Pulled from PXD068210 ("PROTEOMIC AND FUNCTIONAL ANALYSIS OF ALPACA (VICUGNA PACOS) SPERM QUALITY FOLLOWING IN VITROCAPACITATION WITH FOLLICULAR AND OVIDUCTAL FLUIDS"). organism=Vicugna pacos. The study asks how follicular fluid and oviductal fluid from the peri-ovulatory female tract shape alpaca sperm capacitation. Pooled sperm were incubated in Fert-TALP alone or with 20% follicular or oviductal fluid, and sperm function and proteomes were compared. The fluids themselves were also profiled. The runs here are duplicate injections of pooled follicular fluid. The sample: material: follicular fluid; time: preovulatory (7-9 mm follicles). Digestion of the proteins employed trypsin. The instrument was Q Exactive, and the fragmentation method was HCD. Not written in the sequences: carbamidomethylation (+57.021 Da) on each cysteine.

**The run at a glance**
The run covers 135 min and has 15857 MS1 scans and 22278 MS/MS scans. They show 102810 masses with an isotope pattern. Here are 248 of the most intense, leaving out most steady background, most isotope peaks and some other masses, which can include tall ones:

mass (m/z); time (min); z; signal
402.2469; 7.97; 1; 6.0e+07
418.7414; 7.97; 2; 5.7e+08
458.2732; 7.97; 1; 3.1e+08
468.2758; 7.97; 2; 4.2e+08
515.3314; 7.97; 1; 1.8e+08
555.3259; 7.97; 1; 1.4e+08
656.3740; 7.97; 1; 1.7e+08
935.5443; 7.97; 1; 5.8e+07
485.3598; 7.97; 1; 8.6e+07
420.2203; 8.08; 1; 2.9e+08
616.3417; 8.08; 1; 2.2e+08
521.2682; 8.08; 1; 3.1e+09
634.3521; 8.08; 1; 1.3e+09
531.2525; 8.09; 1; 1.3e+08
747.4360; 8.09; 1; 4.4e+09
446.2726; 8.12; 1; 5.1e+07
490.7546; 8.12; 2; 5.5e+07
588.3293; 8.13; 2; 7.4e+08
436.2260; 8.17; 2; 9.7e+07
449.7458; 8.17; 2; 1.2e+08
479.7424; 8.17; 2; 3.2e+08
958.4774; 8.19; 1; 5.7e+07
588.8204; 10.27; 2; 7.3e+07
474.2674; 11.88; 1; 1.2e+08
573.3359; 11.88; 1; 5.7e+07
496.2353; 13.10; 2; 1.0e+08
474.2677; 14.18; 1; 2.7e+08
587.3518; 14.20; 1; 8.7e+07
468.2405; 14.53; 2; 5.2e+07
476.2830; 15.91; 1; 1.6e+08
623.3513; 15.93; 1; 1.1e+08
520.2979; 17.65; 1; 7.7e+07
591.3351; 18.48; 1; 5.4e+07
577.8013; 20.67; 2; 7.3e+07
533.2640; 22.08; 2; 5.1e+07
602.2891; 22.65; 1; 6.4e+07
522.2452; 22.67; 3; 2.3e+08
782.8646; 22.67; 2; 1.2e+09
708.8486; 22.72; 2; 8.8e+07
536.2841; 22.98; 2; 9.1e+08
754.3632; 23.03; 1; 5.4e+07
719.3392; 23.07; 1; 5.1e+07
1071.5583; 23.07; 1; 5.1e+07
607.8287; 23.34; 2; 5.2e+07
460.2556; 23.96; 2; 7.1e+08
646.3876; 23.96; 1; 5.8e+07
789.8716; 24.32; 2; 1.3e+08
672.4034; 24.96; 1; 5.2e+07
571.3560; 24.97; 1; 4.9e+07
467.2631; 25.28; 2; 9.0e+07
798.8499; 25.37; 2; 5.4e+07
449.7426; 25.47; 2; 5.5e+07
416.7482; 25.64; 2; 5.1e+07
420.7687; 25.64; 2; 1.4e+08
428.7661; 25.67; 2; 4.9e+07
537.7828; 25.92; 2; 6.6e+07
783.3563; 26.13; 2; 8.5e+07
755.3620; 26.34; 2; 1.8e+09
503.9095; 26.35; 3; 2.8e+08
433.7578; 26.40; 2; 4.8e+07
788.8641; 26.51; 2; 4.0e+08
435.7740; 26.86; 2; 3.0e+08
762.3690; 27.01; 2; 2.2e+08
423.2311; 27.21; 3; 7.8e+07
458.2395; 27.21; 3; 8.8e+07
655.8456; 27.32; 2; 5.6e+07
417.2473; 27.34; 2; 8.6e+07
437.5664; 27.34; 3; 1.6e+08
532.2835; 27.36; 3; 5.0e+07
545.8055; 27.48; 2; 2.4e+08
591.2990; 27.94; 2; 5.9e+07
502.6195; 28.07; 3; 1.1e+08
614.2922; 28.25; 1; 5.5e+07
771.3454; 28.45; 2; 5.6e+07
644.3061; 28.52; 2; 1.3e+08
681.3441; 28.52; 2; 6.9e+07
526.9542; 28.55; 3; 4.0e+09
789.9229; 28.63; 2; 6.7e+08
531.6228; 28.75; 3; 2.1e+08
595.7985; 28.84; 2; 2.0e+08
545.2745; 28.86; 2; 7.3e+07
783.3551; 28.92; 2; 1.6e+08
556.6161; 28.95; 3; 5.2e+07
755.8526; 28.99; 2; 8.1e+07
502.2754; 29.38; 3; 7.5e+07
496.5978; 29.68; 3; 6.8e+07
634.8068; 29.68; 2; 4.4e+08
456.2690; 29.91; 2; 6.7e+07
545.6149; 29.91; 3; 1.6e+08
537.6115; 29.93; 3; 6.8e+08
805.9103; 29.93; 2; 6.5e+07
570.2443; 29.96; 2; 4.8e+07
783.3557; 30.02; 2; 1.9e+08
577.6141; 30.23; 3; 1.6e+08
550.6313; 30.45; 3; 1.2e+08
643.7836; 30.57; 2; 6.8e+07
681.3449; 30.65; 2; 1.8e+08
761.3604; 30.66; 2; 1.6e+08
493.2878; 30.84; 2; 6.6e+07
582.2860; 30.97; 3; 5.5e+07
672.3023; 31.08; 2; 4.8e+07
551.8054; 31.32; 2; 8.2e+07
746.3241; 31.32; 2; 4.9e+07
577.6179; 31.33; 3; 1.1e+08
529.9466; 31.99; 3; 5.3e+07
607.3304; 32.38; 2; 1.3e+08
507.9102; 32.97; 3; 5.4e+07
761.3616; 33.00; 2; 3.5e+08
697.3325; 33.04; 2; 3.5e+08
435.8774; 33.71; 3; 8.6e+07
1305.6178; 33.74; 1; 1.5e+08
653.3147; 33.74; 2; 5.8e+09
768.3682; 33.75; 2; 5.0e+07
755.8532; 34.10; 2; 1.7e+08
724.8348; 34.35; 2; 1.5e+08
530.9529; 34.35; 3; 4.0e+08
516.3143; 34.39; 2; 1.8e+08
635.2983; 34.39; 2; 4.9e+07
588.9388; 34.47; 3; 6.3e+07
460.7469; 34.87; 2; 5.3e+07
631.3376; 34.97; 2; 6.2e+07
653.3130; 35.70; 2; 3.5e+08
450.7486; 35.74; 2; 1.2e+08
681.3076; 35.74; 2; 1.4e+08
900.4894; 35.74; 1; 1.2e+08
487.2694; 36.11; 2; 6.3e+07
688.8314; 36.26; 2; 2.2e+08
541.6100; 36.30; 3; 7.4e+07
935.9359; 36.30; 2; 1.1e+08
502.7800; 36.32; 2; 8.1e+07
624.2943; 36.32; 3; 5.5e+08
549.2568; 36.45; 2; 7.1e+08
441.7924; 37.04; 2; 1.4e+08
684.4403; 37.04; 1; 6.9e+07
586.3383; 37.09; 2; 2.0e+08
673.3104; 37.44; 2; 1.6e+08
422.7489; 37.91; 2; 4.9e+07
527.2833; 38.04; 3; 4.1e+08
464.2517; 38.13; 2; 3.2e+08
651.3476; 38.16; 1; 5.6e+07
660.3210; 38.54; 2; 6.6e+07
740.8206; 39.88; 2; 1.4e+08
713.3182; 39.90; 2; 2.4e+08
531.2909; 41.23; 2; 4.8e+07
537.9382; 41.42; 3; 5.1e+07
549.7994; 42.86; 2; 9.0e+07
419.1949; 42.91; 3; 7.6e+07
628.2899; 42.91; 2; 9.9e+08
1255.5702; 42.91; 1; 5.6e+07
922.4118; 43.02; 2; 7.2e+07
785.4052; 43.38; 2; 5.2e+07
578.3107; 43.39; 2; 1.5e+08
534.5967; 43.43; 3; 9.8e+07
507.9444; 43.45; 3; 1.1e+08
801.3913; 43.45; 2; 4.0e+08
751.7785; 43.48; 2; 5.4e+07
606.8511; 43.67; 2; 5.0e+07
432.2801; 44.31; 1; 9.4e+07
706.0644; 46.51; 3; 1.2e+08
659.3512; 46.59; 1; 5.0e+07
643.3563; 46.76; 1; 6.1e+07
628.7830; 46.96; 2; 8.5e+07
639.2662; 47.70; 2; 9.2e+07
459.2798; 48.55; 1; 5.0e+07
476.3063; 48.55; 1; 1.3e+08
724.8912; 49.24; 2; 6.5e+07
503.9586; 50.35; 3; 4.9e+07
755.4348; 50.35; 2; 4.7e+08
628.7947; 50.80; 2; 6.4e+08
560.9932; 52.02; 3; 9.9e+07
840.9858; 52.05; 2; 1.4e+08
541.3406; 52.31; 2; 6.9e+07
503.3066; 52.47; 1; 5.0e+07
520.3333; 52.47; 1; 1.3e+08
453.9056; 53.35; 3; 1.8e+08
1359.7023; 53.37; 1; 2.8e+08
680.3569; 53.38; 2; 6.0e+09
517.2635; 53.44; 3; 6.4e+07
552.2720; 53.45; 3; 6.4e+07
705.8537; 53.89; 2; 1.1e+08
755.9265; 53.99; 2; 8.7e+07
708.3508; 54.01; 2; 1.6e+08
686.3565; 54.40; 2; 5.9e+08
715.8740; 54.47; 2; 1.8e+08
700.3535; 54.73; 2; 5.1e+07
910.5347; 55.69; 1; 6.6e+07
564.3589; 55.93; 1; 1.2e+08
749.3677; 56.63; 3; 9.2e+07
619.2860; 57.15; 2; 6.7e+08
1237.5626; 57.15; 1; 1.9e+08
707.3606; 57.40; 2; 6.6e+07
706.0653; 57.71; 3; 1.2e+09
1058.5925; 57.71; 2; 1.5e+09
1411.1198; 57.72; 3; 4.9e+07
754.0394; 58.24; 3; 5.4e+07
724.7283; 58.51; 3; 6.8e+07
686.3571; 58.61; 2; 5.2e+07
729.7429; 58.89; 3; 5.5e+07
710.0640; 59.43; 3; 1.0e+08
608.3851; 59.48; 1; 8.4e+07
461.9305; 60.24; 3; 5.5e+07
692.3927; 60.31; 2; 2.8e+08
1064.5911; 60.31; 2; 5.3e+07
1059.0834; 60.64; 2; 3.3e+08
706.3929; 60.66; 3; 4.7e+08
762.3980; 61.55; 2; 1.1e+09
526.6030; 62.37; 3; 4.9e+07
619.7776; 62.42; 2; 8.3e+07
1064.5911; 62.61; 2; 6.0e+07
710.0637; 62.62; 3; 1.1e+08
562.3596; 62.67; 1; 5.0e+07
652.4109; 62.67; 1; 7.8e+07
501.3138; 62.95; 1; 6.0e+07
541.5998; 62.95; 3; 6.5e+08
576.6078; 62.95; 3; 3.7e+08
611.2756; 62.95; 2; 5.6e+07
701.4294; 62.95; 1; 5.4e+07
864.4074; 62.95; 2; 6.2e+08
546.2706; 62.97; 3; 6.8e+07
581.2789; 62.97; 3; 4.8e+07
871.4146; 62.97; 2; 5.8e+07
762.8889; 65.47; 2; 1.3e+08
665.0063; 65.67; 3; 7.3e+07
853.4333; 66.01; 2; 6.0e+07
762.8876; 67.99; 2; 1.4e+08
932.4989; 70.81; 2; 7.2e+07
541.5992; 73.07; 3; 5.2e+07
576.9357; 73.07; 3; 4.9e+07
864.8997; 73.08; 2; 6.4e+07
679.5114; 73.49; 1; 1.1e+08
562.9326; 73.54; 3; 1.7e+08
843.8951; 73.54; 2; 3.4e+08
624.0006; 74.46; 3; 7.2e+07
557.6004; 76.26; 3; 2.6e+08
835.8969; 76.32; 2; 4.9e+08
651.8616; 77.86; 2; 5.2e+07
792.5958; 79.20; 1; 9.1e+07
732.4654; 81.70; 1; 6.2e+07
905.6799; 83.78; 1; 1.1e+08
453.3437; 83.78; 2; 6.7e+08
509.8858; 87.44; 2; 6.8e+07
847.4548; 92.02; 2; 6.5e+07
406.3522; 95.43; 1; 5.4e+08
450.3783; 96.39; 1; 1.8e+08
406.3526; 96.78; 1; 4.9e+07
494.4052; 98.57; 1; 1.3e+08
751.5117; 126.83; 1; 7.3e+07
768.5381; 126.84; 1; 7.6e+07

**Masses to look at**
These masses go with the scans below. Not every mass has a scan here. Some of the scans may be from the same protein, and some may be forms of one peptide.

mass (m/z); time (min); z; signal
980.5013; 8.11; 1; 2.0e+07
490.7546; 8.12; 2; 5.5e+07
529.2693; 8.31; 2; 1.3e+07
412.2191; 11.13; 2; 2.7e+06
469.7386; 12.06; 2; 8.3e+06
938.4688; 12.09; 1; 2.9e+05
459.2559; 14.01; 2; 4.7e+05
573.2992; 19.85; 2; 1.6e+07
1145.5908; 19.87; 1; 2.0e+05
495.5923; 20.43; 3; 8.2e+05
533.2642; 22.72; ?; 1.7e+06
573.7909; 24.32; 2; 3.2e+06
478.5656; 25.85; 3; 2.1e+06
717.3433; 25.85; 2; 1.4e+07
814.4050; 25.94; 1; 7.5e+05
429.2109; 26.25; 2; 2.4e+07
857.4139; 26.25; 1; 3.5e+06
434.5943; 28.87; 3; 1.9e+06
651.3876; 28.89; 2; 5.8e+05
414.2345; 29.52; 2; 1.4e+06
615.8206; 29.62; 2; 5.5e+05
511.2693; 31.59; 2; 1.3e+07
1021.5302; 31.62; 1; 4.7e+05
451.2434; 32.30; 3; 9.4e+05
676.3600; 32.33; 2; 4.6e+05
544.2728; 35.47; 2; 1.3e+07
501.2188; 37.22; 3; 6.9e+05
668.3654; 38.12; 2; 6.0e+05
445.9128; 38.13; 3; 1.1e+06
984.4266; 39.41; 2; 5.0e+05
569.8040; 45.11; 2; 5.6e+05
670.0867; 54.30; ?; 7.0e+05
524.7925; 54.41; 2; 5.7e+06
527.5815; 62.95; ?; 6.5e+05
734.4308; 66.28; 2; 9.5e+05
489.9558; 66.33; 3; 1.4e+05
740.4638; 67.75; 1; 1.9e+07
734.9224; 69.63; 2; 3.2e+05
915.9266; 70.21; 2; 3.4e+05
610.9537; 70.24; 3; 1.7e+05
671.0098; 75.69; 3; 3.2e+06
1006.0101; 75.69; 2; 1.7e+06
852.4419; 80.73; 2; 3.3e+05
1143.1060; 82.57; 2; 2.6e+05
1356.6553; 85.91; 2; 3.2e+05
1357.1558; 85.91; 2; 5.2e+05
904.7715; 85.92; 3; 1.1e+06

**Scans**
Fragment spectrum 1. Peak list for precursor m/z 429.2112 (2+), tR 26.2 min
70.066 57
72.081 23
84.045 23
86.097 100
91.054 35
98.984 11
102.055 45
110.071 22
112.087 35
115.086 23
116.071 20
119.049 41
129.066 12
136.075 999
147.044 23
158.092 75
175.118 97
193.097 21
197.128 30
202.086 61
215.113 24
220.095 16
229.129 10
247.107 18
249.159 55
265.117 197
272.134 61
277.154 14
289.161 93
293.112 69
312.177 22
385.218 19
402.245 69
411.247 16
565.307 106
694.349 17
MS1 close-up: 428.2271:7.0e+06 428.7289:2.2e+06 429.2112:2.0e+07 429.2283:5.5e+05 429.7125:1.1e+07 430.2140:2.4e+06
Ion assignments: 175.118 (y(1)); 289.161 (y(3)); 402.245 (y(4)); 565.307 (y(5)); 694.349 (y(6)); 293.112 (b(2)); 158.092 (y(1)-NH3); 215.113 (y(2)-NH3); 272.134 (y(3)-NH3); 385.218 (y(4)-NH3); 265.117 (a(2)); 249.159 (internal YL-CO); 277.154 (internal YL); 84.045 (immonium E-H2O); 86.097 (immonium L/I); 102.055 (immonium E); 112.087 (immonium R-NH3); 136.075 (immonium Y)
Peptide: YEYLGGR
Probability: 0.99
Source protein: Plasminogen (PLG, A0ABM5DNG9)

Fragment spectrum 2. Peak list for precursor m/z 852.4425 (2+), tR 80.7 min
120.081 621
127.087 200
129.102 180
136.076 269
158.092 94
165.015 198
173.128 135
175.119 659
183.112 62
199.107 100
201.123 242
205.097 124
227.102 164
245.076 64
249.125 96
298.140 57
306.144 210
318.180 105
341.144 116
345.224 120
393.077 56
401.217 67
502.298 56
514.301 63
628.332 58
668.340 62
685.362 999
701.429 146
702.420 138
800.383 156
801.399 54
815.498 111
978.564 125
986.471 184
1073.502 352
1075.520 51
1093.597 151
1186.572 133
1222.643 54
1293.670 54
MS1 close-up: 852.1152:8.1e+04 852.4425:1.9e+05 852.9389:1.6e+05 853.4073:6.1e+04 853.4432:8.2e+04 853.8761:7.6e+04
Ion assignments: 175.119 (y(1)); 345.224 (y(3)); 628.332 (y(6)); 685.362 (y(7)); 800.383 (y(8)); 986.471 (y(9)); 1073.502 (y(10)); 1186.572 (y(11)); 201.123 (b(2)); 158.092 (y(1)-NH3); 668.340 (y(7)-NH3); 183.112 (b(2)-H2O); 173.128 (a(2)); 205.097 (internal FG); 249.125 (internal TF); 306.144 (internal TFG); 318.180 (internal FGL); 341.144 (internal GPGE); 120.081 (immonium F)
Peptide: VTFGLLSWDGPGEGLR
Probability: 0.99
Source protein: Inter-alpha-trypsin inhibitor heavy chain H4 (ITIH4, A0A6I9HV89)

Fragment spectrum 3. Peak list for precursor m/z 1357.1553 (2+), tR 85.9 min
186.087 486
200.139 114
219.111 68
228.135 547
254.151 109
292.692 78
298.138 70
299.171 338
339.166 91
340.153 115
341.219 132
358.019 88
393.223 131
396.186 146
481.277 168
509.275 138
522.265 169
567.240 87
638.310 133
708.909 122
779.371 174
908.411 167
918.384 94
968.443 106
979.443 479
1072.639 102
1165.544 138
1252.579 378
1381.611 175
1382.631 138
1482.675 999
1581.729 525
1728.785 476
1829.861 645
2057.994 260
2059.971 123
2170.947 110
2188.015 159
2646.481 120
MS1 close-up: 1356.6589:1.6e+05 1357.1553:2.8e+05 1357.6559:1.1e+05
Ion assignments: 393.223 (y(3)); 522.265 (y(4)); 779.371 (y(6)); 908.411 (y(7)); 979.443 (y(8)); 1165.544 (y(10)); 1252.579 (y(11)); 1381.611 (y(12)); 1482.675 (y(13)); 1581.729 (y(14)); 1728.785 (y(15)); 1829.861 (y(16)); 2057.994 (y(18)); 186.087 (b(2)); 299.171 (b(3)); 396.186 (b(4)-NH3); 509.275 (b(5)-NH3); 638.310 (b(6)-NH3); 200.139 (internal LN-CO); 219.111 (internal AF); 228.135 (internal LN); 341.219 (internal LNL)
Peptide: GQLNLEDITFVTESSVAEQEEAFR via the M+1 peak
Probability: 0.98
Source protein: Inter-alpha-trypsin inhibitor heavy chain H4 (ITIH4, A0A6I9HV89)

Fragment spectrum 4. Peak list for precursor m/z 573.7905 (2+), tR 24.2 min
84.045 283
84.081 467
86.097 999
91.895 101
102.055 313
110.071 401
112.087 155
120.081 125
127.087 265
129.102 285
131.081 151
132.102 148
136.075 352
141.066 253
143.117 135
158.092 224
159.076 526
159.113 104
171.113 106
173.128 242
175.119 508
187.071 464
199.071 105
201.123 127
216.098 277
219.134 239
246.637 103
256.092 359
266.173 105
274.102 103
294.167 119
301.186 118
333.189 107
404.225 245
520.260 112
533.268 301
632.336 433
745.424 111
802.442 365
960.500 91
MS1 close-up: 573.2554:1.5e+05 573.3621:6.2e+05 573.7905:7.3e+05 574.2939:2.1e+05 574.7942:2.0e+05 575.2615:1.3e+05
Ion assignments: 175.119 (y(1)); 333.189 (y(3)); 404.225 (y(4)); 533.268 (y(5)); 632.336 (y(6)); 745.424 (y(7)); 802.442 (y(8)); 187.071 (b(2)); 274.102 (b(3)); 158.092 (y(1)-NH3); 256.092 (b(3)-H2O); 159.076 (a(2)); 143.117 (internal GL-CO); 171.113 (internal GL); 216.098 (internal SAG); 84.045 (immonium E-H2O); 86.097 (immonium L/I); 102.055 (immonium E); 112.087 (immonium R-NH3)
Peptide: GESAGLVQ[Deamidated]ATGR
Probability: 0.99
Source protein: Inter-alpha-trypsin inhibitor heavy chain H4 (ITIH4, A0A6I9HV89)

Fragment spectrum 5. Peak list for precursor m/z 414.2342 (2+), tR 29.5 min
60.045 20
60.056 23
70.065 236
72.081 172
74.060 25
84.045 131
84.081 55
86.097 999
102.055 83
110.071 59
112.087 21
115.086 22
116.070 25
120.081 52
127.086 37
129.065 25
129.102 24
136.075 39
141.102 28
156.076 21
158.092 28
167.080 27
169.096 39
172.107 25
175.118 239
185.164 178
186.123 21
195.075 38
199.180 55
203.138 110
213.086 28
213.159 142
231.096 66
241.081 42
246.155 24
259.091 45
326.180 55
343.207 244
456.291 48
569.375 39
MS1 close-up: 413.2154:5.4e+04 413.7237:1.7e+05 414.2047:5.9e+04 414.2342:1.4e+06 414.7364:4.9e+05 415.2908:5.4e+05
Ion assignments: 175.118 (y(1)); 246.155 (y(2)); 343.207 (y(3)); 456.291 (y(4)); 569.375 (y(5)); 259.091 (b(2)); 158.092 (y(1)-NH3); 326.180 (y(3)-NH3); 241.081 (b(2)-H2O); 102.055 (a(1)); 231.096 (a(2)); 141.102 (internal PA-CO); 169.096 (internal PA); 70.065 (immonium P); 84.045 (immonium E-H2O); 86.097 (immonium L/I); 112.087 (immonium R-NH3)
Peptide: EELLPAR
Probability: 0.99
Source protein: Inter-alpha-trypsin inhibitor heavy chain H4 (ITIH4, A0A6I9HV89)

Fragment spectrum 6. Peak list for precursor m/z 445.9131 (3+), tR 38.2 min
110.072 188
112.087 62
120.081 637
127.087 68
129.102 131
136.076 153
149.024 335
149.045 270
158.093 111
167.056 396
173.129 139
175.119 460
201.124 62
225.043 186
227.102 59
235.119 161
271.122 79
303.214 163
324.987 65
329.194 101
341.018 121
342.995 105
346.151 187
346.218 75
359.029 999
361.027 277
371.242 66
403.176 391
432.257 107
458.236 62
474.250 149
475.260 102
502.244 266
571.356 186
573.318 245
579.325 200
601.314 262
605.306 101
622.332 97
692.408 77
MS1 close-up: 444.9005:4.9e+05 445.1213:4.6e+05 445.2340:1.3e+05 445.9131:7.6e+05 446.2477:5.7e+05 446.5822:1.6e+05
Ion assignments: 175.119 (y(1)); 346.218 (y(2)); 475.260 (y(3)); 622.332 (y(4)); 403.176 (b(3)); 502.244 (b(4)); 601.314 (b(5)); 158.093 (y(1)-NH3); 329.194 (y(2)-NH3); 458.236 (y(3)-NH3); 605.306 (y(4)-NH3); 271.122 (b(2)-NH3); 474.250 (a(4)); 573.318 (a(5)); 112.087 (immonium R-NH3); 120.081 (immonium F)
Peptide: MRDVVLFEK[Carbamyl]R
Probability: 0.90
Source protein: Plasminogen (PLG, A0ABM5DNG9)

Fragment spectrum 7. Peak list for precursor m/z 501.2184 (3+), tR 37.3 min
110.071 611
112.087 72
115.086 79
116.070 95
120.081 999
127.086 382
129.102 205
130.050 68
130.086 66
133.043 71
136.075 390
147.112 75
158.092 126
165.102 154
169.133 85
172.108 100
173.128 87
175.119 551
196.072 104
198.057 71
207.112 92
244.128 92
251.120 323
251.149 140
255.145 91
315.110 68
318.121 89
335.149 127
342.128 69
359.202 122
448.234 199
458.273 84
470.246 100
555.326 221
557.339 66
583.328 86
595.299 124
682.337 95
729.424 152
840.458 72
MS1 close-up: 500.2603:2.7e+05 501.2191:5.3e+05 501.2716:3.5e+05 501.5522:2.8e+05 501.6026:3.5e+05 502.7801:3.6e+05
Ion assignments: 175.119 (y(1)); 335.149 (y(2)); 448.234 (y(3)); 595.299 (y(4)); 682.337 (y(5)); 158.092 (y(1)-NH3); 318.121 (y(2)-NH3); 315.110 (b(2)-NH3); 112.087 (immonium R-NH3); 120.081 (immonium F); 133.043 (immonium C(cam))
Peptide: K[Carbamyl]CEEETSFICR
Probability: 0.60
Runners-up: [Carbamyl]-KCEEETSFICR (prob. 0.30)
Positional isomers that this scan does not fully resolve.
Source protein: Plasminogen (PLG, A0ABM5DNG9)

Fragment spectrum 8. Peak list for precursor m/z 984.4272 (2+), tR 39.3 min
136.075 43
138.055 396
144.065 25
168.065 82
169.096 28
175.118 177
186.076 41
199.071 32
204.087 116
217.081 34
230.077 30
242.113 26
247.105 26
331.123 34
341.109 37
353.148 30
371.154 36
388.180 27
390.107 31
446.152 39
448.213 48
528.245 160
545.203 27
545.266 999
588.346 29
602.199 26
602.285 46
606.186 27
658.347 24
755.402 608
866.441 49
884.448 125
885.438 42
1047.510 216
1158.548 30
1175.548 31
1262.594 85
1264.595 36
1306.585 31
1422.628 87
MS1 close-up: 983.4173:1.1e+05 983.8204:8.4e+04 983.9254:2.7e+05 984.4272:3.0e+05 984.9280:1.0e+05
Ion assignments: 175.118 (y(1)); 448.213 (y(4)); 545.266 (y(5)); 658.347 (y(6)); 755.402 (y(7)); 884.448 (y(8)); 1047.510 (y(9)); 1262.594 (y(11)); 1422.628 (y(12)); 528.245 (y(5)-NH3); 866.441 (y(8)-H2O); 1158.548 (y(10)-NH3); 169.096 (b(2)-H2O); 199.071 (internal SE-H2O); 217.081 (internal SE); 230.077 (internal ND); 242.113 (internal PGS); 331.123 (internal SEN); 371.154 (internal PGSE); 390.107 (internal NDC); 446.152 (internal SEND); 136.075 (immonium Y)
Peptide: VSENDCSQYEPIPGSER via the M+1 peak
Probability: 0.99
Source protein: Complement component C8 alpha chain (C8A, A0A6J0AEI7)

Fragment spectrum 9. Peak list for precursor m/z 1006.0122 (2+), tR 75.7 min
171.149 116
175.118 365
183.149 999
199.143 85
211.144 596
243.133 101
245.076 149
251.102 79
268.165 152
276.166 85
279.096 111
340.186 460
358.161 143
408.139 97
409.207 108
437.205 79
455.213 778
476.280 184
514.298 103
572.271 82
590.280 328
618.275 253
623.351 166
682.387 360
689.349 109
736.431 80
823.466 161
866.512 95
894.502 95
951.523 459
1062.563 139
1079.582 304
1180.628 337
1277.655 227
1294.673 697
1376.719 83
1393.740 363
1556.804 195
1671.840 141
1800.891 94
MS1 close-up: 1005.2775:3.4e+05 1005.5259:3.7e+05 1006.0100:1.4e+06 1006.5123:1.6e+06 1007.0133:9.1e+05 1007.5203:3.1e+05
Ion assignments: 175.118 (y(1)); 276.166 (y(2)); 476.280 (y(4)); 623.351 (y(5)); 736.431 (y(6)); 823.466 (y(7)); 894.502 (y(8)); 951.523 (y(9)); 1079.582 (y(10)); 1180.628 (y(11)); 1294.673 (y(12)); 1393.740 (y(13)); 1556.804 (y(14)); 1671.840 (y(15)); 211.144 (b(2)); 340.186 (b(3)); 455.213 (b(4)); 618.275 (b(5)); 1062.563 (y(10)-NH3); 1277.655 (y(12)-NH3); 1376.719 (y(13)-NH3); 437.205 (b(4)-H2O); 183.149 (a(2)); 590.280 (a(5)); 243.133 (internal LE); 245.076 (internal ED); 251.102 (internal DY-CO); 279.096 (internal DY); 358.161 (internal LED); 408.139 (internal EDY)
Peptide: PLEDYVNTQGASLFSLTR
Probability: 0.99
Source protein: Plasminogen (PLG, A0ABM5DNG9)

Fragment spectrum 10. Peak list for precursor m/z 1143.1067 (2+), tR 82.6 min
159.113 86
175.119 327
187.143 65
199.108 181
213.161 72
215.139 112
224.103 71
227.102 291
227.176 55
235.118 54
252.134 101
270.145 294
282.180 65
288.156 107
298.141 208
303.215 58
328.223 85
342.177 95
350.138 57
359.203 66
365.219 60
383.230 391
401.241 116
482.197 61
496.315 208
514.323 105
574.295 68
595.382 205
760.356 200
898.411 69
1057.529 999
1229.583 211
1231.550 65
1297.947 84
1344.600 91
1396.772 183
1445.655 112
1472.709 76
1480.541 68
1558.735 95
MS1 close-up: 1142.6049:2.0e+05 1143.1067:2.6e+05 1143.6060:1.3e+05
Ion assignments: 175.119 (y(1)); 359.203 (y(3)); 574.295 (y(5)); 760.356 (y(7)); 1057.529 (y(10)); 1229.583 (y(12)); 1344.600 (y(13)); 1445.655 (y(14)); 1558.735 (y(15)); 288.156 (b(3)); 401.241 (b(4)); 514.323 (b(5)); 342.177 (y(3)-NH3); 270.145 (b(3)-H2O); 383.230 (b(4)-H2O); 496.315 (b(5)-H2O); 595.382 (b(6)-H2O); 159.113 (a(2)); 187.143 (internal TL-CO); 199.108 (internal PT); 213.161 (internal IV); 215.139 (internal TL); 227.176 (internal LI); 328.223 (internal TLI)
Peptide: SVTLIVLLTDGDPTVGETNPSR via the M+1 peak
Probability: 0.99
Source protein: Inter-alpha-trypsin inhibitor heavy chain H4 (ITIH4, A0A6I9HV89)

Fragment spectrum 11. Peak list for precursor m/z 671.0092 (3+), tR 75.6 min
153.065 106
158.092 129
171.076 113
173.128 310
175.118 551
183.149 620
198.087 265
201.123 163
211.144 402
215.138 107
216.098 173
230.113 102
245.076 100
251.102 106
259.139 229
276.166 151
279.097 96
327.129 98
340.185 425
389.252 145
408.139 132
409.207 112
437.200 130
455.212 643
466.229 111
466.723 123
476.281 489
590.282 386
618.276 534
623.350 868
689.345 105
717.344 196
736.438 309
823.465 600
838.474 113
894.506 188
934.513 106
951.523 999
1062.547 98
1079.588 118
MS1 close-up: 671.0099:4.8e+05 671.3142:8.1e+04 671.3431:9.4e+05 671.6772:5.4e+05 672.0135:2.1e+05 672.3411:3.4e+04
The same neutral mass as scan 9, in a different charge state and at about the same time. The peaks in common include scan 9's y(2), y(4), y(5), y(6), y(7), y(8), y(9) and y(10).
Ion assignments: 175.118 (y(1)); 276.166 (y(2)); 389.252 (y(3)); 476.281 (y(4)); 623.350 (y(5)); 736.438 (y(6)); 823.465 (y(7)); 894.506 (y(8)); 951.523 (y(9)); 1079.588 (y(10)); 211.144 (b(2)); 340.185 (b(3)); 455.212 (b(4)); 618.276 (b(5)); 717.344 (b(6)); 158.092 (y(1)-NH3); 259.139 (y(2)-NH3); 1062.547 (y(10)-NH3); 437.200 (b(4)-H2O); 183.149 (a(2)); 590.282 (a(5)); 689.345 (a(6)); 173.128 (internal SL-CO); 198.087 (internal NT-H2O); 201.123 (internal SL); 215.138 (internal LT); 216.098 (internal NT); 230.113 (internal TQ); 245.076 (internal ED); 251.102 (internal DY-CO); 279.097 (internal DY); 408.139 (internal EDY)
Peptide: PLEDYVNTQGASLFSLTR
Probability: 0.99
Source protein: Plasminogen (PLG, A0ABM5DNG9)

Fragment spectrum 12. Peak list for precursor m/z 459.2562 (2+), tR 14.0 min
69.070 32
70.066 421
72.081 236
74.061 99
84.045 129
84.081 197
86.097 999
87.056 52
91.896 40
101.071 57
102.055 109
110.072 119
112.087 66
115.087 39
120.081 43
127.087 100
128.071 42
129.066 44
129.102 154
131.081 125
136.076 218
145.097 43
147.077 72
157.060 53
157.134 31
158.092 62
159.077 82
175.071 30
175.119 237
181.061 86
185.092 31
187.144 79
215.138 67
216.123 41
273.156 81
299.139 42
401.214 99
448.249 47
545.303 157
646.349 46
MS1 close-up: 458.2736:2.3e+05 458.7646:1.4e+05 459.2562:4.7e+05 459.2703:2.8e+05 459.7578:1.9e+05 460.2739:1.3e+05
Ion assignments: 175.119 (y(1)); 545.303 (y(4)); 273.156 (y(4)^2+); 646.349 (y(5)); 159.077 (b(2)); 158.092 (y(1)-NH3); 131.081 (a(2)); 74.061 (immonium T); 84.045 (immonium E-H2O); 86.097 (immonium L/I); 101.071 (immonium Q); 102.055 (immonium E); 112.087 (immonium R-NH3)
Peptide: SALTIEQR
Probability: 0.95
Source protein: Protein Shroom2 isoform X1 (SHROOM2, A0ABM5CVP6)

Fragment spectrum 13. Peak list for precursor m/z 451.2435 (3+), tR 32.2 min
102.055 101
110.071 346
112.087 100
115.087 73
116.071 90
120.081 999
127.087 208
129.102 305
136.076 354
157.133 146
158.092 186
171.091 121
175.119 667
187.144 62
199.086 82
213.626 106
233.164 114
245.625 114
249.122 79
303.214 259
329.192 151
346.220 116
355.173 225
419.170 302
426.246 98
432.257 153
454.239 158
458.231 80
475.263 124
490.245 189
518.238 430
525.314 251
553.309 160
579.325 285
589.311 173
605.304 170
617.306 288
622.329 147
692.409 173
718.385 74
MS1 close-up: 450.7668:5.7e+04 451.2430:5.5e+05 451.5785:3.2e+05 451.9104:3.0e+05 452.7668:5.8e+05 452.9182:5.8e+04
Compared with scan 6, the neutral mass is about 15.99 Da heavier. Shared peaks include that scan's y(1), y(2), y(3) and y(4). Moved by the same mass: that scan's b(3) to 419.170, b(4) to 518.238, b(5) to 617.306.
Ion assignments: 175.119 (y(1)); 346.220 (y(2)); 475.263 (y(3)); 622.329 (y(4)); 419.170 (b(3)); 518.238 (b(4)); 617.306 (b(5)); 158.092 (y(1)-NH3); 329.192 (y(2)-NH3); 458.231 (y(3)-NH3); 605.304 (y(4)-NH3); 718.385 (y(5)-NH3); 355.173 (b(3)-CH4SO); 454.239 (b(4)-CH4SO); 553.309 (b(5)-CH4SO); 490.245 (a(4)); 589.311 (a(5)); 102.055 (immonium E); 112.087 (immonium R-NH3); 120.081 (immonium F)
Peptide: M[Oxidation]RDVVLFEK[Carbamyl]R
Probability: 0.90
Source protein: Plasminogen (PLG, A0ABM5DNG9)

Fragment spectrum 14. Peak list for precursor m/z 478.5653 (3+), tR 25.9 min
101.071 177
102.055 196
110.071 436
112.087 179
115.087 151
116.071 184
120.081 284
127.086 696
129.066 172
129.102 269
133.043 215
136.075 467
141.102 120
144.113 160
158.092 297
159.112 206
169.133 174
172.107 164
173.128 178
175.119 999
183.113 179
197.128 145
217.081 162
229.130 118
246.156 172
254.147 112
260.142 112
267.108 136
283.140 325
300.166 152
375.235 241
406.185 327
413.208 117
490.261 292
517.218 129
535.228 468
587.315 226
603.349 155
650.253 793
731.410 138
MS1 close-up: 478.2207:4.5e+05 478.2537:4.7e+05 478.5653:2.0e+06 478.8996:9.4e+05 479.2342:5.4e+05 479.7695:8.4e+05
Ion assignments: 175.119 (y(1)); 246.156 (y(2)); 406.185 (y(3)); 535.228 (y(4)); 650.253 (y(5)); 300.166 (b(2)); 158.092 (y(1)-NH3); 229.130 (y(2)-NH3); 517.218 (y(4)-H2O); 283.140 (b(2)-NH3); 144.113 (a(1)); 101.071 (immonium Q); 102.055 (immonium E); 112.087 (immonium R-NH3); 133.043 (immonium C(cam))
Peptide: K[Carbamyl]QLGAGSVDECAR
Probability: 0.45
Runners-up: [Carbamyl]-KQLGAGSVDECAR (prob. 0.40)
Positional isomers that this scan does not fully resolve.
Source protein: Plasminogen (PLG, A0ABM5DNG9)

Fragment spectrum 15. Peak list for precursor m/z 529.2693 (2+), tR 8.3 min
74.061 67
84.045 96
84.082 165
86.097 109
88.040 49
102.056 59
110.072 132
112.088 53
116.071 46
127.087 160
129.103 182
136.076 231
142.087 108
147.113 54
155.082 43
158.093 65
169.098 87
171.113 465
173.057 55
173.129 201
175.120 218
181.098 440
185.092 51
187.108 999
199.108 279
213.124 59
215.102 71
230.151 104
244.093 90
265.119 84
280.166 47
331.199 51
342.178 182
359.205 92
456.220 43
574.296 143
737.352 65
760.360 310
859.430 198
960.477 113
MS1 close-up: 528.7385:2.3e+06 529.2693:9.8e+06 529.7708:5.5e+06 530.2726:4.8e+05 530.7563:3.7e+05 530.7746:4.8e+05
Ion assignments: 175.120 (y(1)); 359.205 (y(3)); 574.296 (y(5)); 760.360 (y(7)); 859.430 (y(8)); 960.477 (y(9)); 199.108 (b(2)); 158.093 (y(1)-NH3); 342.178 (y(3)-NH3); 456.220 (y(4)-NH3); 181.098 (b(2)-H2O); 280.166 (b(3)-H2O); 171.113 (a(2)); 185.092 (internal PS); 74.061 (immonium T); 84.045 (immonium E-H2O); 102.056 (immonium E); 112.088 (immonium R-NH3)
Peptide: PTVGETNPSR
Probability: 0.99
Source protein: Inter-alpha-trypsin inhibitor heavy chain H4 (ITIH4, A0A6I9HV89)

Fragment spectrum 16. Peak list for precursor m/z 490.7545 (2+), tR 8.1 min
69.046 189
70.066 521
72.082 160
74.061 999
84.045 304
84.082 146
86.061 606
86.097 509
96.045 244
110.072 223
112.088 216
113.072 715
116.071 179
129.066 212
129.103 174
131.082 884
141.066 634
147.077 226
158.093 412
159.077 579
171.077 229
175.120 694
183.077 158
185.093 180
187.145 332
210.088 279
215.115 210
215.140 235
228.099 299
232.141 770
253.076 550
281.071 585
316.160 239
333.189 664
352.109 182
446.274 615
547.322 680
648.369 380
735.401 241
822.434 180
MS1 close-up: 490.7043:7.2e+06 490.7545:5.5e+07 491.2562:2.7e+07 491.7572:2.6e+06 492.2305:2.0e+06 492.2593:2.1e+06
Ion assignments: 175.120 (y(1)); 232.141 (y(2)); 333.189 (y(3)); 446.274 (y(4)); 547.322 (y(5)); 648.369 (y(6)); 735.401 (y(7)); 822.434 (y(8)); 159.077 (b(2)); 158.093 (y(1)-NH3); 215.115 (y(2)-NH3); 316.160 (y(3)-NH3); 141.066 (b(2)-H2O); 228.099 (b(3)-H2O); 131.082 (a(2)); 187.145 (internal TL-CO); 215.140 (internal TL); 74.061 (immonium T); 86.097 (immonium L/I); 112.088 (immonium R-NH3)
Peptide: GTSSTTLTGR
Probability: 0.99
Source protein: Plasminogen (PLG, A0ABM5DNG9)

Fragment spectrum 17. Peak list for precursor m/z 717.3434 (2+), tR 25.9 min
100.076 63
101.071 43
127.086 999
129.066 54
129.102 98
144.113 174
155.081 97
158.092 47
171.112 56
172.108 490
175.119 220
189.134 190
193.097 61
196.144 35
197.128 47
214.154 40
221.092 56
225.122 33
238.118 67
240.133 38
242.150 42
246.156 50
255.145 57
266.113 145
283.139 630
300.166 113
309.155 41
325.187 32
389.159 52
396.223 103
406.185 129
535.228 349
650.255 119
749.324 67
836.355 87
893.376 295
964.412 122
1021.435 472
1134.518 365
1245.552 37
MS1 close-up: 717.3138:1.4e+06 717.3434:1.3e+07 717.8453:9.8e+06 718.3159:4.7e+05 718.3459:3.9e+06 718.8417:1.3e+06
Ion assignments: 175.119 (y(1)); 246.156 (y(2)); 406.185 (y(3)); 535.228 (y(4)); 650.255 (y(5)); 749.324 (y(6)); 836.355 (y(7)); 893.376 (y(8)); 964.412 (y(9)); 1021.435 (y(10)); 1134.518 (y(11)); 172.108 (b(1)); 300.166 (b(2)); 158.092 (y(1)-NH3); 389.159 (y(3)-NH3); 1245.552 (y(12)-NH3); 283.139 (b(2)-NH3); 396.223 (b(3)-NH3); 144.113 (a(1)); 129.066 (internal GA); 171.112 (internal LG); 214.154 (internal QL-CO); 242.150 (internal QL); 101.071 (immonium Q)
Peptide: [Carbamyl]-KQLGAGSVDECAR
Probability: 0.90
Source protein: Plasminogen (PLG, A0ABM5DNG9)

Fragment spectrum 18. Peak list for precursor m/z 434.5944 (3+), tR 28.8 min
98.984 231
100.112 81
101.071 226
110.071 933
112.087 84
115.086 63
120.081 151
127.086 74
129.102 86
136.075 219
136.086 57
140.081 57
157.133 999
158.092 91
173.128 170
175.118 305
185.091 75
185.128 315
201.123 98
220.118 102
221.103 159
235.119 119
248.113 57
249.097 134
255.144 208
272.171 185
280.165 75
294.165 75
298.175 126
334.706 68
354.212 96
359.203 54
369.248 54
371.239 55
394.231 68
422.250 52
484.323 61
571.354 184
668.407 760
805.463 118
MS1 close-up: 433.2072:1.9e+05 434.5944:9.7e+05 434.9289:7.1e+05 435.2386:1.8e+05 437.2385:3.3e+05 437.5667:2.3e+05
Ion assignments: 175.118 (y(1)); 272.171 (y(2)); 371.239 (y(3)); 484.323 (y(4)); 571.354 (y(5)); 668.407 (y(6)); 334.706 (y(6)^2+); 805.463 (y(7)); 185.128 (b(2)); 369.248 (b(4)); 158.092 (y(1)-NH3); 255.144 (y(2)-NH3); 354.212 (y(3)-NH3); 394.231 (y(7)-H2O^2+); 157.133 (a(2)); 173.128 (internal SI-CO); 185.091 (internal PS); 201.123 (internal SI); 235.119 (internal HP); 280.165 (internal PSI-H2O); 298.175 (internal PSI); 101.071 (immonium Q); 110.071 (immonium H); 112.087 (immonium R-NH3)
Peptide: ALALQHPSIVPR
Probability: 0.99
Source protein: Insulin-like growth factor-binding protein complex acid labile subunit (IGFALS, A0ABM5BQ20)

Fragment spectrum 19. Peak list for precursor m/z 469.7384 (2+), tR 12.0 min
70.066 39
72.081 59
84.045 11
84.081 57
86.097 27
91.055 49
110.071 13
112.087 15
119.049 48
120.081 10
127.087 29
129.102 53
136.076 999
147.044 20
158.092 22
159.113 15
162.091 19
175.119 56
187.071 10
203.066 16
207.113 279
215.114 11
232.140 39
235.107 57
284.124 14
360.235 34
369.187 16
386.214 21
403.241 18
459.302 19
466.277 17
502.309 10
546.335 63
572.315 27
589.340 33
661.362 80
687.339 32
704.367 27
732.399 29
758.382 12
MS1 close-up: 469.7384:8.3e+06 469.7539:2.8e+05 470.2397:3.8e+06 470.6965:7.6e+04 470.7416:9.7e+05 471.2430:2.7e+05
Ion assignments: 175.119 (y(1)); 589.340 (y(5)); 704.367 (y(6)); 235.107 (b(2)); 158.092 (y(1)-NH3); 572.315 (y(5)-NH3); 687.339 (y(6)-NH3); 758.382 (y(7)-NH3); 207.113 (a(2)); 187.071 (internal AD); 70.066 (immonium P); 86.097 (immonium L/I); 112.087 (immonium R-NH3); 120.081 (immonium F); 136.076 (immonium Y)
Peptide: YADGLFPR
Probability: 0.85
Source protein: LOW QUALITY PROTEIN: von Willebrand factor A domain-containing protein 3B (LOC102536339, A0ABM5CFP5)

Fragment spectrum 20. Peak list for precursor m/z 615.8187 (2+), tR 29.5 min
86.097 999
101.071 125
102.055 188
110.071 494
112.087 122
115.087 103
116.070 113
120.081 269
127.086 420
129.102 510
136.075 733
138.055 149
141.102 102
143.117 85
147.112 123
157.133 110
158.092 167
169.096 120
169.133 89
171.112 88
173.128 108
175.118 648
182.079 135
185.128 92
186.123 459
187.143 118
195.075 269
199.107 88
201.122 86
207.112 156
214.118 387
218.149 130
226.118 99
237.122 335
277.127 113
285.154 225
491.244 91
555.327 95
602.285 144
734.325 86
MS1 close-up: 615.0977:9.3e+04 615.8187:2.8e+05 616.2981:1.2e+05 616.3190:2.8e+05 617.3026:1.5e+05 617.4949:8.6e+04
Ion assignments: 147.112 (y(1)); 218.149 (y(2)); 491.244 (y(5)); 734.325 (y(8)); 214.118 (b(2)); 285.154 (b(3)); 129.102 (y(1)-H2O); 201.122 (y(2)-NH3); 186.123 (a(2)); 86.097 (immonium L/I)
Peptide: NVALVAGDTGDAK
Probability: 0.99
Source protein: Extracellular matrix protein 1 isoform X1 (ECM1, A0ABM5C264)

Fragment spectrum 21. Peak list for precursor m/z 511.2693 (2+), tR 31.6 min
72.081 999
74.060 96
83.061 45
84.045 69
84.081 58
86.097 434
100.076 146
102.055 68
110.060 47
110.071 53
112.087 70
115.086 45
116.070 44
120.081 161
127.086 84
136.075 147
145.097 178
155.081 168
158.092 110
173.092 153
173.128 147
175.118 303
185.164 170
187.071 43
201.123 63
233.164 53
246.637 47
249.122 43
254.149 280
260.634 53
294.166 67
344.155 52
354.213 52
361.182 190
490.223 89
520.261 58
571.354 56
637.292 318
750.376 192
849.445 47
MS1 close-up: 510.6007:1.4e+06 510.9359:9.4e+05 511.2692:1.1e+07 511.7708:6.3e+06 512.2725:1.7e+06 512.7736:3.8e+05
Ion assignments: 175.118 (y(1)); 361.182 (y(3)); 490.223 (y(4)); 637.292 (y(5)); 750.376 (y(6)); 849.445 (y(7)); 173.092 (b(2)); 158.092 (y(1)-NH3); 344.155 (y(3)-NH3); 155.081 (b(2)-H2O); 254.149 (b(3)-H2O); 145.097 (a(2)); 173.128 (internal TV-CO); 187.071 (internal EG); 201.123 (internal TV); 72.081 (immonium V); 74.060 (immonium T); 84.045 (immonium E-H2O); 86.097 (immonium L/I); 102.055 (immonium E); 112.087 (immonium R-NH3); 120.081 (immonium F)
Peptide: ATVIFEGER
Probability: 0.99
Source protein: Beta-2-glycoprotein 1 (APOH, A0ABM5BGL3)

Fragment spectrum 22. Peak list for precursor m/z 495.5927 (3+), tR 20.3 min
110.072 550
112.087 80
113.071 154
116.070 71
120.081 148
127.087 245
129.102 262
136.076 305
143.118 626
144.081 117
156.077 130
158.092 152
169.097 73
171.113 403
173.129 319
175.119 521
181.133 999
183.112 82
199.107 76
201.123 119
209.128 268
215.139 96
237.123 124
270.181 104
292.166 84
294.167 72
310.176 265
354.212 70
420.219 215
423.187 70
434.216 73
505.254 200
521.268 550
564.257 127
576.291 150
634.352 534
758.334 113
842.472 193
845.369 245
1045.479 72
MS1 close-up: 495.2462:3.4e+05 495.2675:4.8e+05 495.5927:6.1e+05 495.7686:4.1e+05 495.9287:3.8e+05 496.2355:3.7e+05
Ion assignments: 175.119 (y(1)); 564.257 (y(4)); 758.334 (y(6)); 845.369 (y(7)); 423.187 (y(7)^2+); 1045.479 (y(9)); 171.113 (b(2)); 270.181 (b(3)); 158.092 (y(1)-NH3); 143.118 (a(2)); 110.072 (immonium H); 112.087 (immonium R-NH3)
Peptide: GLVAVTVSGHTCQR
Probability: 0.99
Source protein: Plasminogen (PLG, A0ABM5DNG9)

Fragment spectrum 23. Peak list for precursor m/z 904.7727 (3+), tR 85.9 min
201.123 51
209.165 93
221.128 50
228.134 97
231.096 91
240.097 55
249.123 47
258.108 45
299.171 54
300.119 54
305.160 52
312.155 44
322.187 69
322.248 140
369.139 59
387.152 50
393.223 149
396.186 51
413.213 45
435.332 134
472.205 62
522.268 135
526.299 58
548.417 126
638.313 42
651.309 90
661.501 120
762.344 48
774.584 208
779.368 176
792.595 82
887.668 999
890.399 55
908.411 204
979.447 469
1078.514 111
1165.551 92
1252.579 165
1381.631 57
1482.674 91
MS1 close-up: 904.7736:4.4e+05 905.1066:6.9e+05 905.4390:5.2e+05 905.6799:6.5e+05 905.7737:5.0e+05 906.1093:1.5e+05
Ion assignments: 322.187 (y(2)); 393.223 (y(3)); 522.268 (y(4)); 651.309 (y(5)); 779.368 (y(6)); 908.411 (y(7)); 979.447 (y(8)); 1078.514 (y(9)); 1165.551 (y(10)); 1252.579 (y(11)); 1381.631 (y(12)); 1482.674 (y(13)); 299.171 (b(3)); 413.213 (b(4)); 526.299 (b(5)); 305.160 (y(2)-NH3); 762.344 (y(6)-NH3); 890.399 (y(7)-H2O); 396.186 (b(4)-NH3); 638.313 (b(6)-NH3); 201.123 (internal VT); 221.128 (internal TF-CO); 228.134 (internal LN); 231.096 (internal TE); 240.097 (internal EQ-H2O); 249.123 (internal TF); 258.108 (internal EQ); 369.139 (internal EQE-H2O); 387.152 (internal EQE); 472.205 (internal NLED)
Peptide: GQLNLEDITFVTESSVAEQEEAFR
Probability: 0.99
Source protein: Inter-alpha-trypsin inhibitor heavy chain H4 (ITIH4, A0A6I9HV89)

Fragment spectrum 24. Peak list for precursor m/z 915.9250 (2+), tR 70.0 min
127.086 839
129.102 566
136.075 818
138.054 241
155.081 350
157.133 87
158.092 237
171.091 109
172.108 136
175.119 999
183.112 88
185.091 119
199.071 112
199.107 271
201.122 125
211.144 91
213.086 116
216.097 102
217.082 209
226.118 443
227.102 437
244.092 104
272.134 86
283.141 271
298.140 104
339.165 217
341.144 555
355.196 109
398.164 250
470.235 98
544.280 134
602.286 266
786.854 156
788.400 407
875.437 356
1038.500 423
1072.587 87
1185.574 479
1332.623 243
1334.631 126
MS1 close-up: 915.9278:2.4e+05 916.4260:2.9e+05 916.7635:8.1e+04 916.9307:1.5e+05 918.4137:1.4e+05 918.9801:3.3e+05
Ion assignments: 175.119 (y(1)); 544.280 (y(5)); 788.400 (y(7)); 875.437 (y(8)); 1038.500 (y(9)); 1185.574 (y(10)); 1332.623 (y(11)); 155.081 (b(2)); 283.141 (b(3)); 398.164 (b(4)); 158.092 (y(1)-NH3); 470.235 (y(4)-NH3); 127.086 (a(2)); 185.091 (internal SP); 199.071 (internal DT-H2O); 216.097 (internal SQ); 217.082 (internal DT); 226.118 (internal PQ); 244.092 (internal QD); 341.144 (internal PQD); 136.075 (immonium Y)
Peptide: GPQDTFFYSPFGPSQR
Probability: 0.99
Source protein: Clusterin (CLU, A0A6I9I5V7)

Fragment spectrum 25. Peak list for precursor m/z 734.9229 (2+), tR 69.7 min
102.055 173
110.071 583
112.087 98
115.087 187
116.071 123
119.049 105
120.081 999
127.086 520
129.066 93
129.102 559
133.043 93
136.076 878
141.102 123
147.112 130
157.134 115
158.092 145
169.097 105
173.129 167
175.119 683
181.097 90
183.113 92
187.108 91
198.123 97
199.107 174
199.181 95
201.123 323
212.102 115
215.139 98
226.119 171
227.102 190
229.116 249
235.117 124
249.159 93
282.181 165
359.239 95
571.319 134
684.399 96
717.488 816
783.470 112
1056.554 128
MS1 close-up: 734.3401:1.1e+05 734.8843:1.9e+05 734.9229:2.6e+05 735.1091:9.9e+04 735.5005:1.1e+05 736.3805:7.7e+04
Ion assignments: 175.119 (y(1)); 571.319 (y(5)); 684.399 (y(6)); 783.470 (y(7)); 201.123 (b(2)); 158.092 (y(1)-NH3); 183.113 (b(2)-H2O); 282.181 (b(3)-H2O); 173.129 (a(2)); 112.087 (immonium R-NH3)
Peptide: LSVLSADVLGPLQ[Deamidated]R
Probability: 0.85
Source protein: Insulin-like growth factor-binding protein complex acid labile subunit (IGFALS, A0ABM5BQ20)

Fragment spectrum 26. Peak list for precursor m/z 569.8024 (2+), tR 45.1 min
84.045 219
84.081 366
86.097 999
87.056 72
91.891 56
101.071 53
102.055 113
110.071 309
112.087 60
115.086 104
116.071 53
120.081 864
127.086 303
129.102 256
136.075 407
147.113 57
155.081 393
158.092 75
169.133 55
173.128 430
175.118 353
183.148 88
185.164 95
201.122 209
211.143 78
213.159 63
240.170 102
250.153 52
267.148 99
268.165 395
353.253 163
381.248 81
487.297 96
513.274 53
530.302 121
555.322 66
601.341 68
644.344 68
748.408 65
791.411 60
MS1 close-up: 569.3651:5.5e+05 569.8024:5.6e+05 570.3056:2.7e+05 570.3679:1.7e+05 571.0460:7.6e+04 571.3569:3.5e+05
Ion assignments: 175.118 (y(1)); 530.302 (y(4)); 644.344 (y(5)); 791.411 (y(6)); 201.122 (b(2)); 158.092 (y(1)-NH3); 513.274 (y(4)-NH3); 173.128 (a(2)); 86.097 (immonium L/I); 87.056 (immonium N); 112.087 (immonium R-NH3); 120.081 (immonium F)
Peptide: SLFFNPK[Carbamyl]SR
Probability: 0.90
Source protein: Clusterin (CLU, A0A6I9I5V7)

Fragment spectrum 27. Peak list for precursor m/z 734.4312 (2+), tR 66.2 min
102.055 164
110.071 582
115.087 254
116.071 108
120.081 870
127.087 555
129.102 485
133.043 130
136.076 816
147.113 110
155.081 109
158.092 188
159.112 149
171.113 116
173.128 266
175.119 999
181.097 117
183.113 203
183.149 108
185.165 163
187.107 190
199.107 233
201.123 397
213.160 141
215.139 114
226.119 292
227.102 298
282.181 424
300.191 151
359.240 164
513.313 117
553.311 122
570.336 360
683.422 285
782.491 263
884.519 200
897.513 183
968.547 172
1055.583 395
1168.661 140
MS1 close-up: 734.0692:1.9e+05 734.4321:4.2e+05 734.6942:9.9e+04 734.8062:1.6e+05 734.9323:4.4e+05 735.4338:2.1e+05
Compared with scan 25, the neutral mass is about 0.98 Da lighter. Shared peaks include scan 25's b(2) and y(1). Moved by the same mass: that scan's y(5) to 570.336, y(6) to 683.422, y(7) to 782.491.
Ion assignments: 175.119 (y(1)); 513.313 (y(4)); 570.336 (y(5)); 683.422 (y(6)); 782.491 (y(7)); 897.513 (y(8)); 968.547 (y(9)); 1055.583 (y(10)); 1168.661 (y(11)); 201.123 (b(2)); 300.191 (b(3)); 158.092 (y(1)-NH3); 553.311 (y(5)-NH3); 183.113 (b(2)-H2O); 282.181 (b(3)-H2O); 173.128 (a(2)); 127.087 (internal GP-CO); 155.081 (internal GP); 159.112 (internal SV-CO); 171.113 (internal LG); 185.165 (internal VL-CO); 187.107 (internal SV); 213.160 (internal VL)
Peptide: LSVLSADVLGPLQR
Probability: 0.99
Source protein: Insulin-like growth factor-binding protein complex acid labile subunit (IGFALS, A0ABM5BQ20)

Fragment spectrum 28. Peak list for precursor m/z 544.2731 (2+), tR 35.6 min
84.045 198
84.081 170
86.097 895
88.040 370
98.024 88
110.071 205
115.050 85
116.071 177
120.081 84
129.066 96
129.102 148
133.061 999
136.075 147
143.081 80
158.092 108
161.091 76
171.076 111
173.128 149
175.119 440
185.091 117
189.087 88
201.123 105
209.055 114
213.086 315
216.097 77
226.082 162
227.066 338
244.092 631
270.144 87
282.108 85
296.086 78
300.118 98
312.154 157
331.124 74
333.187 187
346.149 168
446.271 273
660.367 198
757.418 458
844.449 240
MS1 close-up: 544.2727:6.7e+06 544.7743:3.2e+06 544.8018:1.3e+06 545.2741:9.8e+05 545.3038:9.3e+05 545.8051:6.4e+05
Ion assignments: 175.119 (y(1)); 333.187 (y(3)); 446.271 (y(4)); 660.367 (y(6)); 757.418 (y(7)); 844.449 (y(8)); 244.092 (b(2)); 331.124 (b(3)); 158.092 (y(1)-NH3); 226.082 (b(2)-H2O); 227.066 (b(2)-NH3); 88.040 (a(1)); 216.097 (a(2)); 173.128 (internal LS-CO); 185.091 (internal SP); 201.123 (internal LS); 213.086 (internal PD); 282.108 (internal SPD-H2O); 300.118 (internal SPD); 312.154 (internal PDV); 84.045 (immonium Q-NH3); 86.097 (immonium L/I)
Peptide: DQSPDVLSAR
Probability: 0.99
Source protein: Inter-alpha-trypsin inhibitor heavy chain H4 (ITIH4, A0A6I9HV89)

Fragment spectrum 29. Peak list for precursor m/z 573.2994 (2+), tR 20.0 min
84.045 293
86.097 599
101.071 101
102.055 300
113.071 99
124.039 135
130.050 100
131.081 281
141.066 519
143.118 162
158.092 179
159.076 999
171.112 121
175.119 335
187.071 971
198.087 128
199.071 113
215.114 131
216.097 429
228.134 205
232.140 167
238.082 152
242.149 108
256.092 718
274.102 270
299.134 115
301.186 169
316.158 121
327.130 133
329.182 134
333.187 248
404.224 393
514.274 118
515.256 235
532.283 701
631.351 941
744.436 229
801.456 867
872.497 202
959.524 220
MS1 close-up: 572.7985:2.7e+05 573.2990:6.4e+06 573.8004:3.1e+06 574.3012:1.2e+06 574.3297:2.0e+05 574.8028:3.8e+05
Relative to scan 4, this peptide measures about 0.98 Da lighter. Recurring here: that scan's b(2), b(3), y(1), y(3) and y(4). Moved by the same mass: that scan's y(5) to 532.283, y(6) to 631.351, y(7) to 744.436, y(8) to 801.456.
Ion assignments: 175.119 (y(1)); 232.140 (y(2)); 333.187 (y(3)); 404.224 (y(4)); 532.283 (y(5)); 631.351 (y(6)); 744.436 (y(7)); 801.456 (y(8)); 872.497 (y(9)); 959.524 (y(10)); 187.071 (b(2)); 274.102 (b(3)); 158.092 (y(1)-NH3); 215.114 (y(2)-NH3); 316.158 (y(3)-NH3); 514.274 (y(5)-H2O); 256.092 (b(3)-H2O); 327.130 (b(4)-H2O); 159.076 (a(2)); 143.118 (internal GL-CO); 171.112 (internal GL); 198.087 (internal SAG-H2O); 216.097 (internal SAG); 228.134 (internal VQ); 242.149 (internal AGL); 329.182 (internal SAGL); 84.045 (immonium E-H2O); 86.097 (immonium L/I); 101.071 (immonium Q); 102.055 (immonium E)
Peptide: GESAGLVQATGR
Probability: 0.99
Source protein: Inter-alpha-trypsin inhibitor heavy chain H4 (ITIH4, A0A6I9HV89)

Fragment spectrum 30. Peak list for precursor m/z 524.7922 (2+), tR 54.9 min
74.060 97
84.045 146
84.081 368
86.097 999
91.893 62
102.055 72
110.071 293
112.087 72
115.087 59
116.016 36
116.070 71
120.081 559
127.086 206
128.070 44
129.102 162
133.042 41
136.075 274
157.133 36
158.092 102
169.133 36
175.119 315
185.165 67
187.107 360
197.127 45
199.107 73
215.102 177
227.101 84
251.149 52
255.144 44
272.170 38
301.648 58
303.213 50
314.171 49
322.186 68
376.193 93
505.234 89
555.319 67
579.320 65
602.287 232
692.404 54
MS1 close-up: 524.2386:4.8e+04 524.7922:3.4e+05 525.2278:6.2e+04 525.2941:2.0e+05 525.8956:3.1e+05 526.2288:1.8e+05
Ion assignments: none made
Peptide: unknown

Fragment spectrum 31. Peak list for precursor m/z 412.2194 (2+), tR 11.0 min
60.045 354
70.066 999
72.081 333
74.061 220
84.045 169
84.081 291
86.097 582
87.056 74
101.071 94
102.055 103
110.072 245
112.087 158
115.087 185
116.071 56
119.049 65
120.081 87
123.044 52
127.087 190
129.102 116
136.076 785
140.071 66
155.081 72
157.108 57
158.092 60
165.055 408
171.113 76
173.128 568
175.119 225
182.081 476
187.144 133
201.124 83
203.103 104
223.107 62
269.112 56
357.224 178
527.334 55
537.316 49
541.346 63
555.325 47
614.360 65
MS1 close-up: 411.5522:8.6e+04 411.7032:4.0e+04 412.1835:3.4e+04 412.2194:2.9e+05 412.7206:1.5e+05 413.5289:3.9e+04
Ion assignments: 182.081 (y(1)); 269.112 (y(2)); 201.124 (b(2)); 357.224 (b(3)); 555.325 (b(5)); 537.316 (b(5)-H2O); 60.045 (a(1)); 173.128 (a(2)); 70.066 (immonium P); 74.061 (immonium T); 86.097 (immonium L/I); 112.087 (immonium R-NH3); 136.076 (immonium Y)
Peptide: SLRPTSY
Probability: 0.35
Source protein: Plasminogen (PLG, A0ABM5DNG9), if the peptide is right

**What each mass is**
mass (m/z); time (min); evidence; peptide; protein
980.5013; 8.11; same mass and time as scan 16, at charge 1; GTSSTTLTGR; PLG
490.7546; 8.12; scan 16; GTSSTTLTGR; PLG
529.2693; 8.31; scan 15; PTVGETNPSR; ITIH4
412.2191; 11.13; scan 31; SLRPTSY (only a guess); PLG, if the peptide is right
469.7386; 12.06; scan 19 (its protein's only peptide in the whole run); YADGLFPR; LOW QUALITY PROTEIN: von Willebrand factor A domain-containing protein 3B (A0ABM5CFP5) (rests on one peptide)
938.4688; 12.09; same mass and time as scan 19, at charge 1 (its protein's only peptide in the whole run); YADGLFPR; LOW QUALITY PROTEIN: von Willebrand factor A domain-containing protein 3B (A0ABM5CFP5) (rests on one peptide)
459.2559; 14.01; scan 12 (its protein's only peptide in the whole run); SALTIEQR; SHROOM2 (rests on one peptide)
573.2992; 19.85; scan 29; GESAGLVQATGR; ITIH4
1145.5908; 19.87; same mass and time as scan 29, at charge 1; GESAGLVQATGR; ITIH4
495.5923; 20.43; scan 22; GLVAVTVSGHTCQR; PLG
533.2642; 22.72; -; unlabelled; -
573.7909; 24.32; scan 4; GESAGLVQ[Deamidated]ATGR; ITIH4
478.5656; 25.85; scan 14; K[Carbamyl]QLGAGSVDECAR (site uncertain); PLG
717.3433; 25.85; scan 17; [Carbamyl]-KQLGAGSVDECAR; PLG
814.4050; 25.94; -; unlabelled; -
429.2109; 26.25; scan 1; YEYLGGR; PLG
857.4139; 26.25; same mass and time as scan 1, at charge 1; YEYLGGR; PLG
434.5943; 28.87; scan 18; ALALQHPSIVPR; IGFALS
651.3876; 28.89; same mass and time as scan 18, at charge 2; ALALQHPSIVPR; IGFALS
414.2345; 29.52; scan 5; EELLPAR; ITIH4
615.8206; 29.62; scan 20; NVALVAGDTGDAK; ECM1
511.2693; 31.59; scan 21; ATVIFEGER; APOH
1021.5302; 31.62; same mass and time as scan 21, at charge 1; ATVIFEGER; APOH
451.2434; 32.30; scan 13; M[Oxidation]RDVVLFEK[Carbamyl]R; PLG
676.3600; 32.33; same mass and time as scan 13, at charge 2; M[Oxidation]RDVVLFEK[Carbamyl]R; PLG
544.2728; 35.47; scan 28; DQSPDVLSAR; ITIH4
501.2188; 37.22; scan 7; K[Carbamyl]CEEETSFICR (site uncertain); PLG
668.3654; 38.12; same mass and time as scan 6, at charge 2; MRDVVLFEK[Carbamyl]R; PLG
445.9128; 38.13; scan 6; MRDVVLFEK[Carbamyl]R; PLG
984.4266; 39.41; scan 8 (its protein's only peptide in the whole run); VSENDCSQYEPIPGSER via the M+1 peak; C8A (rests on one peptide)
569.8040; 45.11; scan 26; SLFFNPK[Carbamyl]SR; CLU
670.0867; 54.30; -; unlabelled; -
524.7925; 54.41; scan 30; unlabelled; -
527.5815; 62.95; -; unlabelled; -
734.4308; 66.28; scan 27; LSVLSADVLGPLQR; IGFALS
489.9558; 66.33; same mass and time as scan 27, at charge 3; LSVLSADVLGPLQR; IGFALS
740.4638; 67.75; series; probably an ethoxylated polymer, one of a series with steps of C2H4O; -
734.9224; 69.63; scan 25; LSVLSADVLGPLQ[Deamidated]R; IGFALS
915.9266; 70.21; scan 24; GPQDTFFYSPFGPSQR; CLU
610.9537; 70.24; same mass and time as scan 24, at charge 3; GPQDTFFYSPFGPSQR; CLU
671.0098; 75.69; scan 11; PLEDYVNTQGASLFSLTR; PLG
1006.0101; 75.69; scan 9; PLEDYVNTQGASLFSLTR; PLG
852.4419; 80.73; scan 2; VTFGLLSWDGPGEGLR; ITIH4
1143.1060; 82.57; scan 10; SVTLIVLLTDGDPTVGETNPSR via the M+1 peak; ITIH4
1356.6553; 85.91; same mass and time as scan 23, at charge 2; GQLNLEDITFVTESSVAEQEEAFR; ITIH4
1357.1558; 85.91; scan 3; GQLNLEDITFVTESSVAEQEEAFR via the M+1 peak; ITIH4
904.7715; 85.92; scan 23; GQLNLEDITFVTESSVAEQEEAFR; ITIH4

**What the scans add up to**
- Scans 1, 6, 7, 9, 11, 13, 14, 16, 17 and 22: 7 peptides of Plasminogen (PLG, A0ABM5DNG9). These scans cover residues 43-84, 110-119, 307-320, 411-420 and 756-762 of its 834 residues. Scan 31 may belong here too.
- Scans 2, 3, 4, 5, 10, 15, 23, 28 and 29: 7 peptides of Inter-alpha-trypsin inhibitor heavy chain H4 (ITIH4, A0A6I9HV89). These scans cover residues 113-124, 370-398, 500-509, 512-535 and 816-831 of its 903 residues.
- Scans 18, 25 and 27: 2 peptides of Insulin-like growth factor-binding protein complex acid labile subunit (IGFALS, A0ABM5BQ20). These scans cover residues 507-520 and 586-597 of its 643 residues.
- Scans 24 and 26: 2 peptides of Clusterin (CLU, A0A6I9I5V7). These scans cover residues 198-213 and 215-223 of its 445 residues.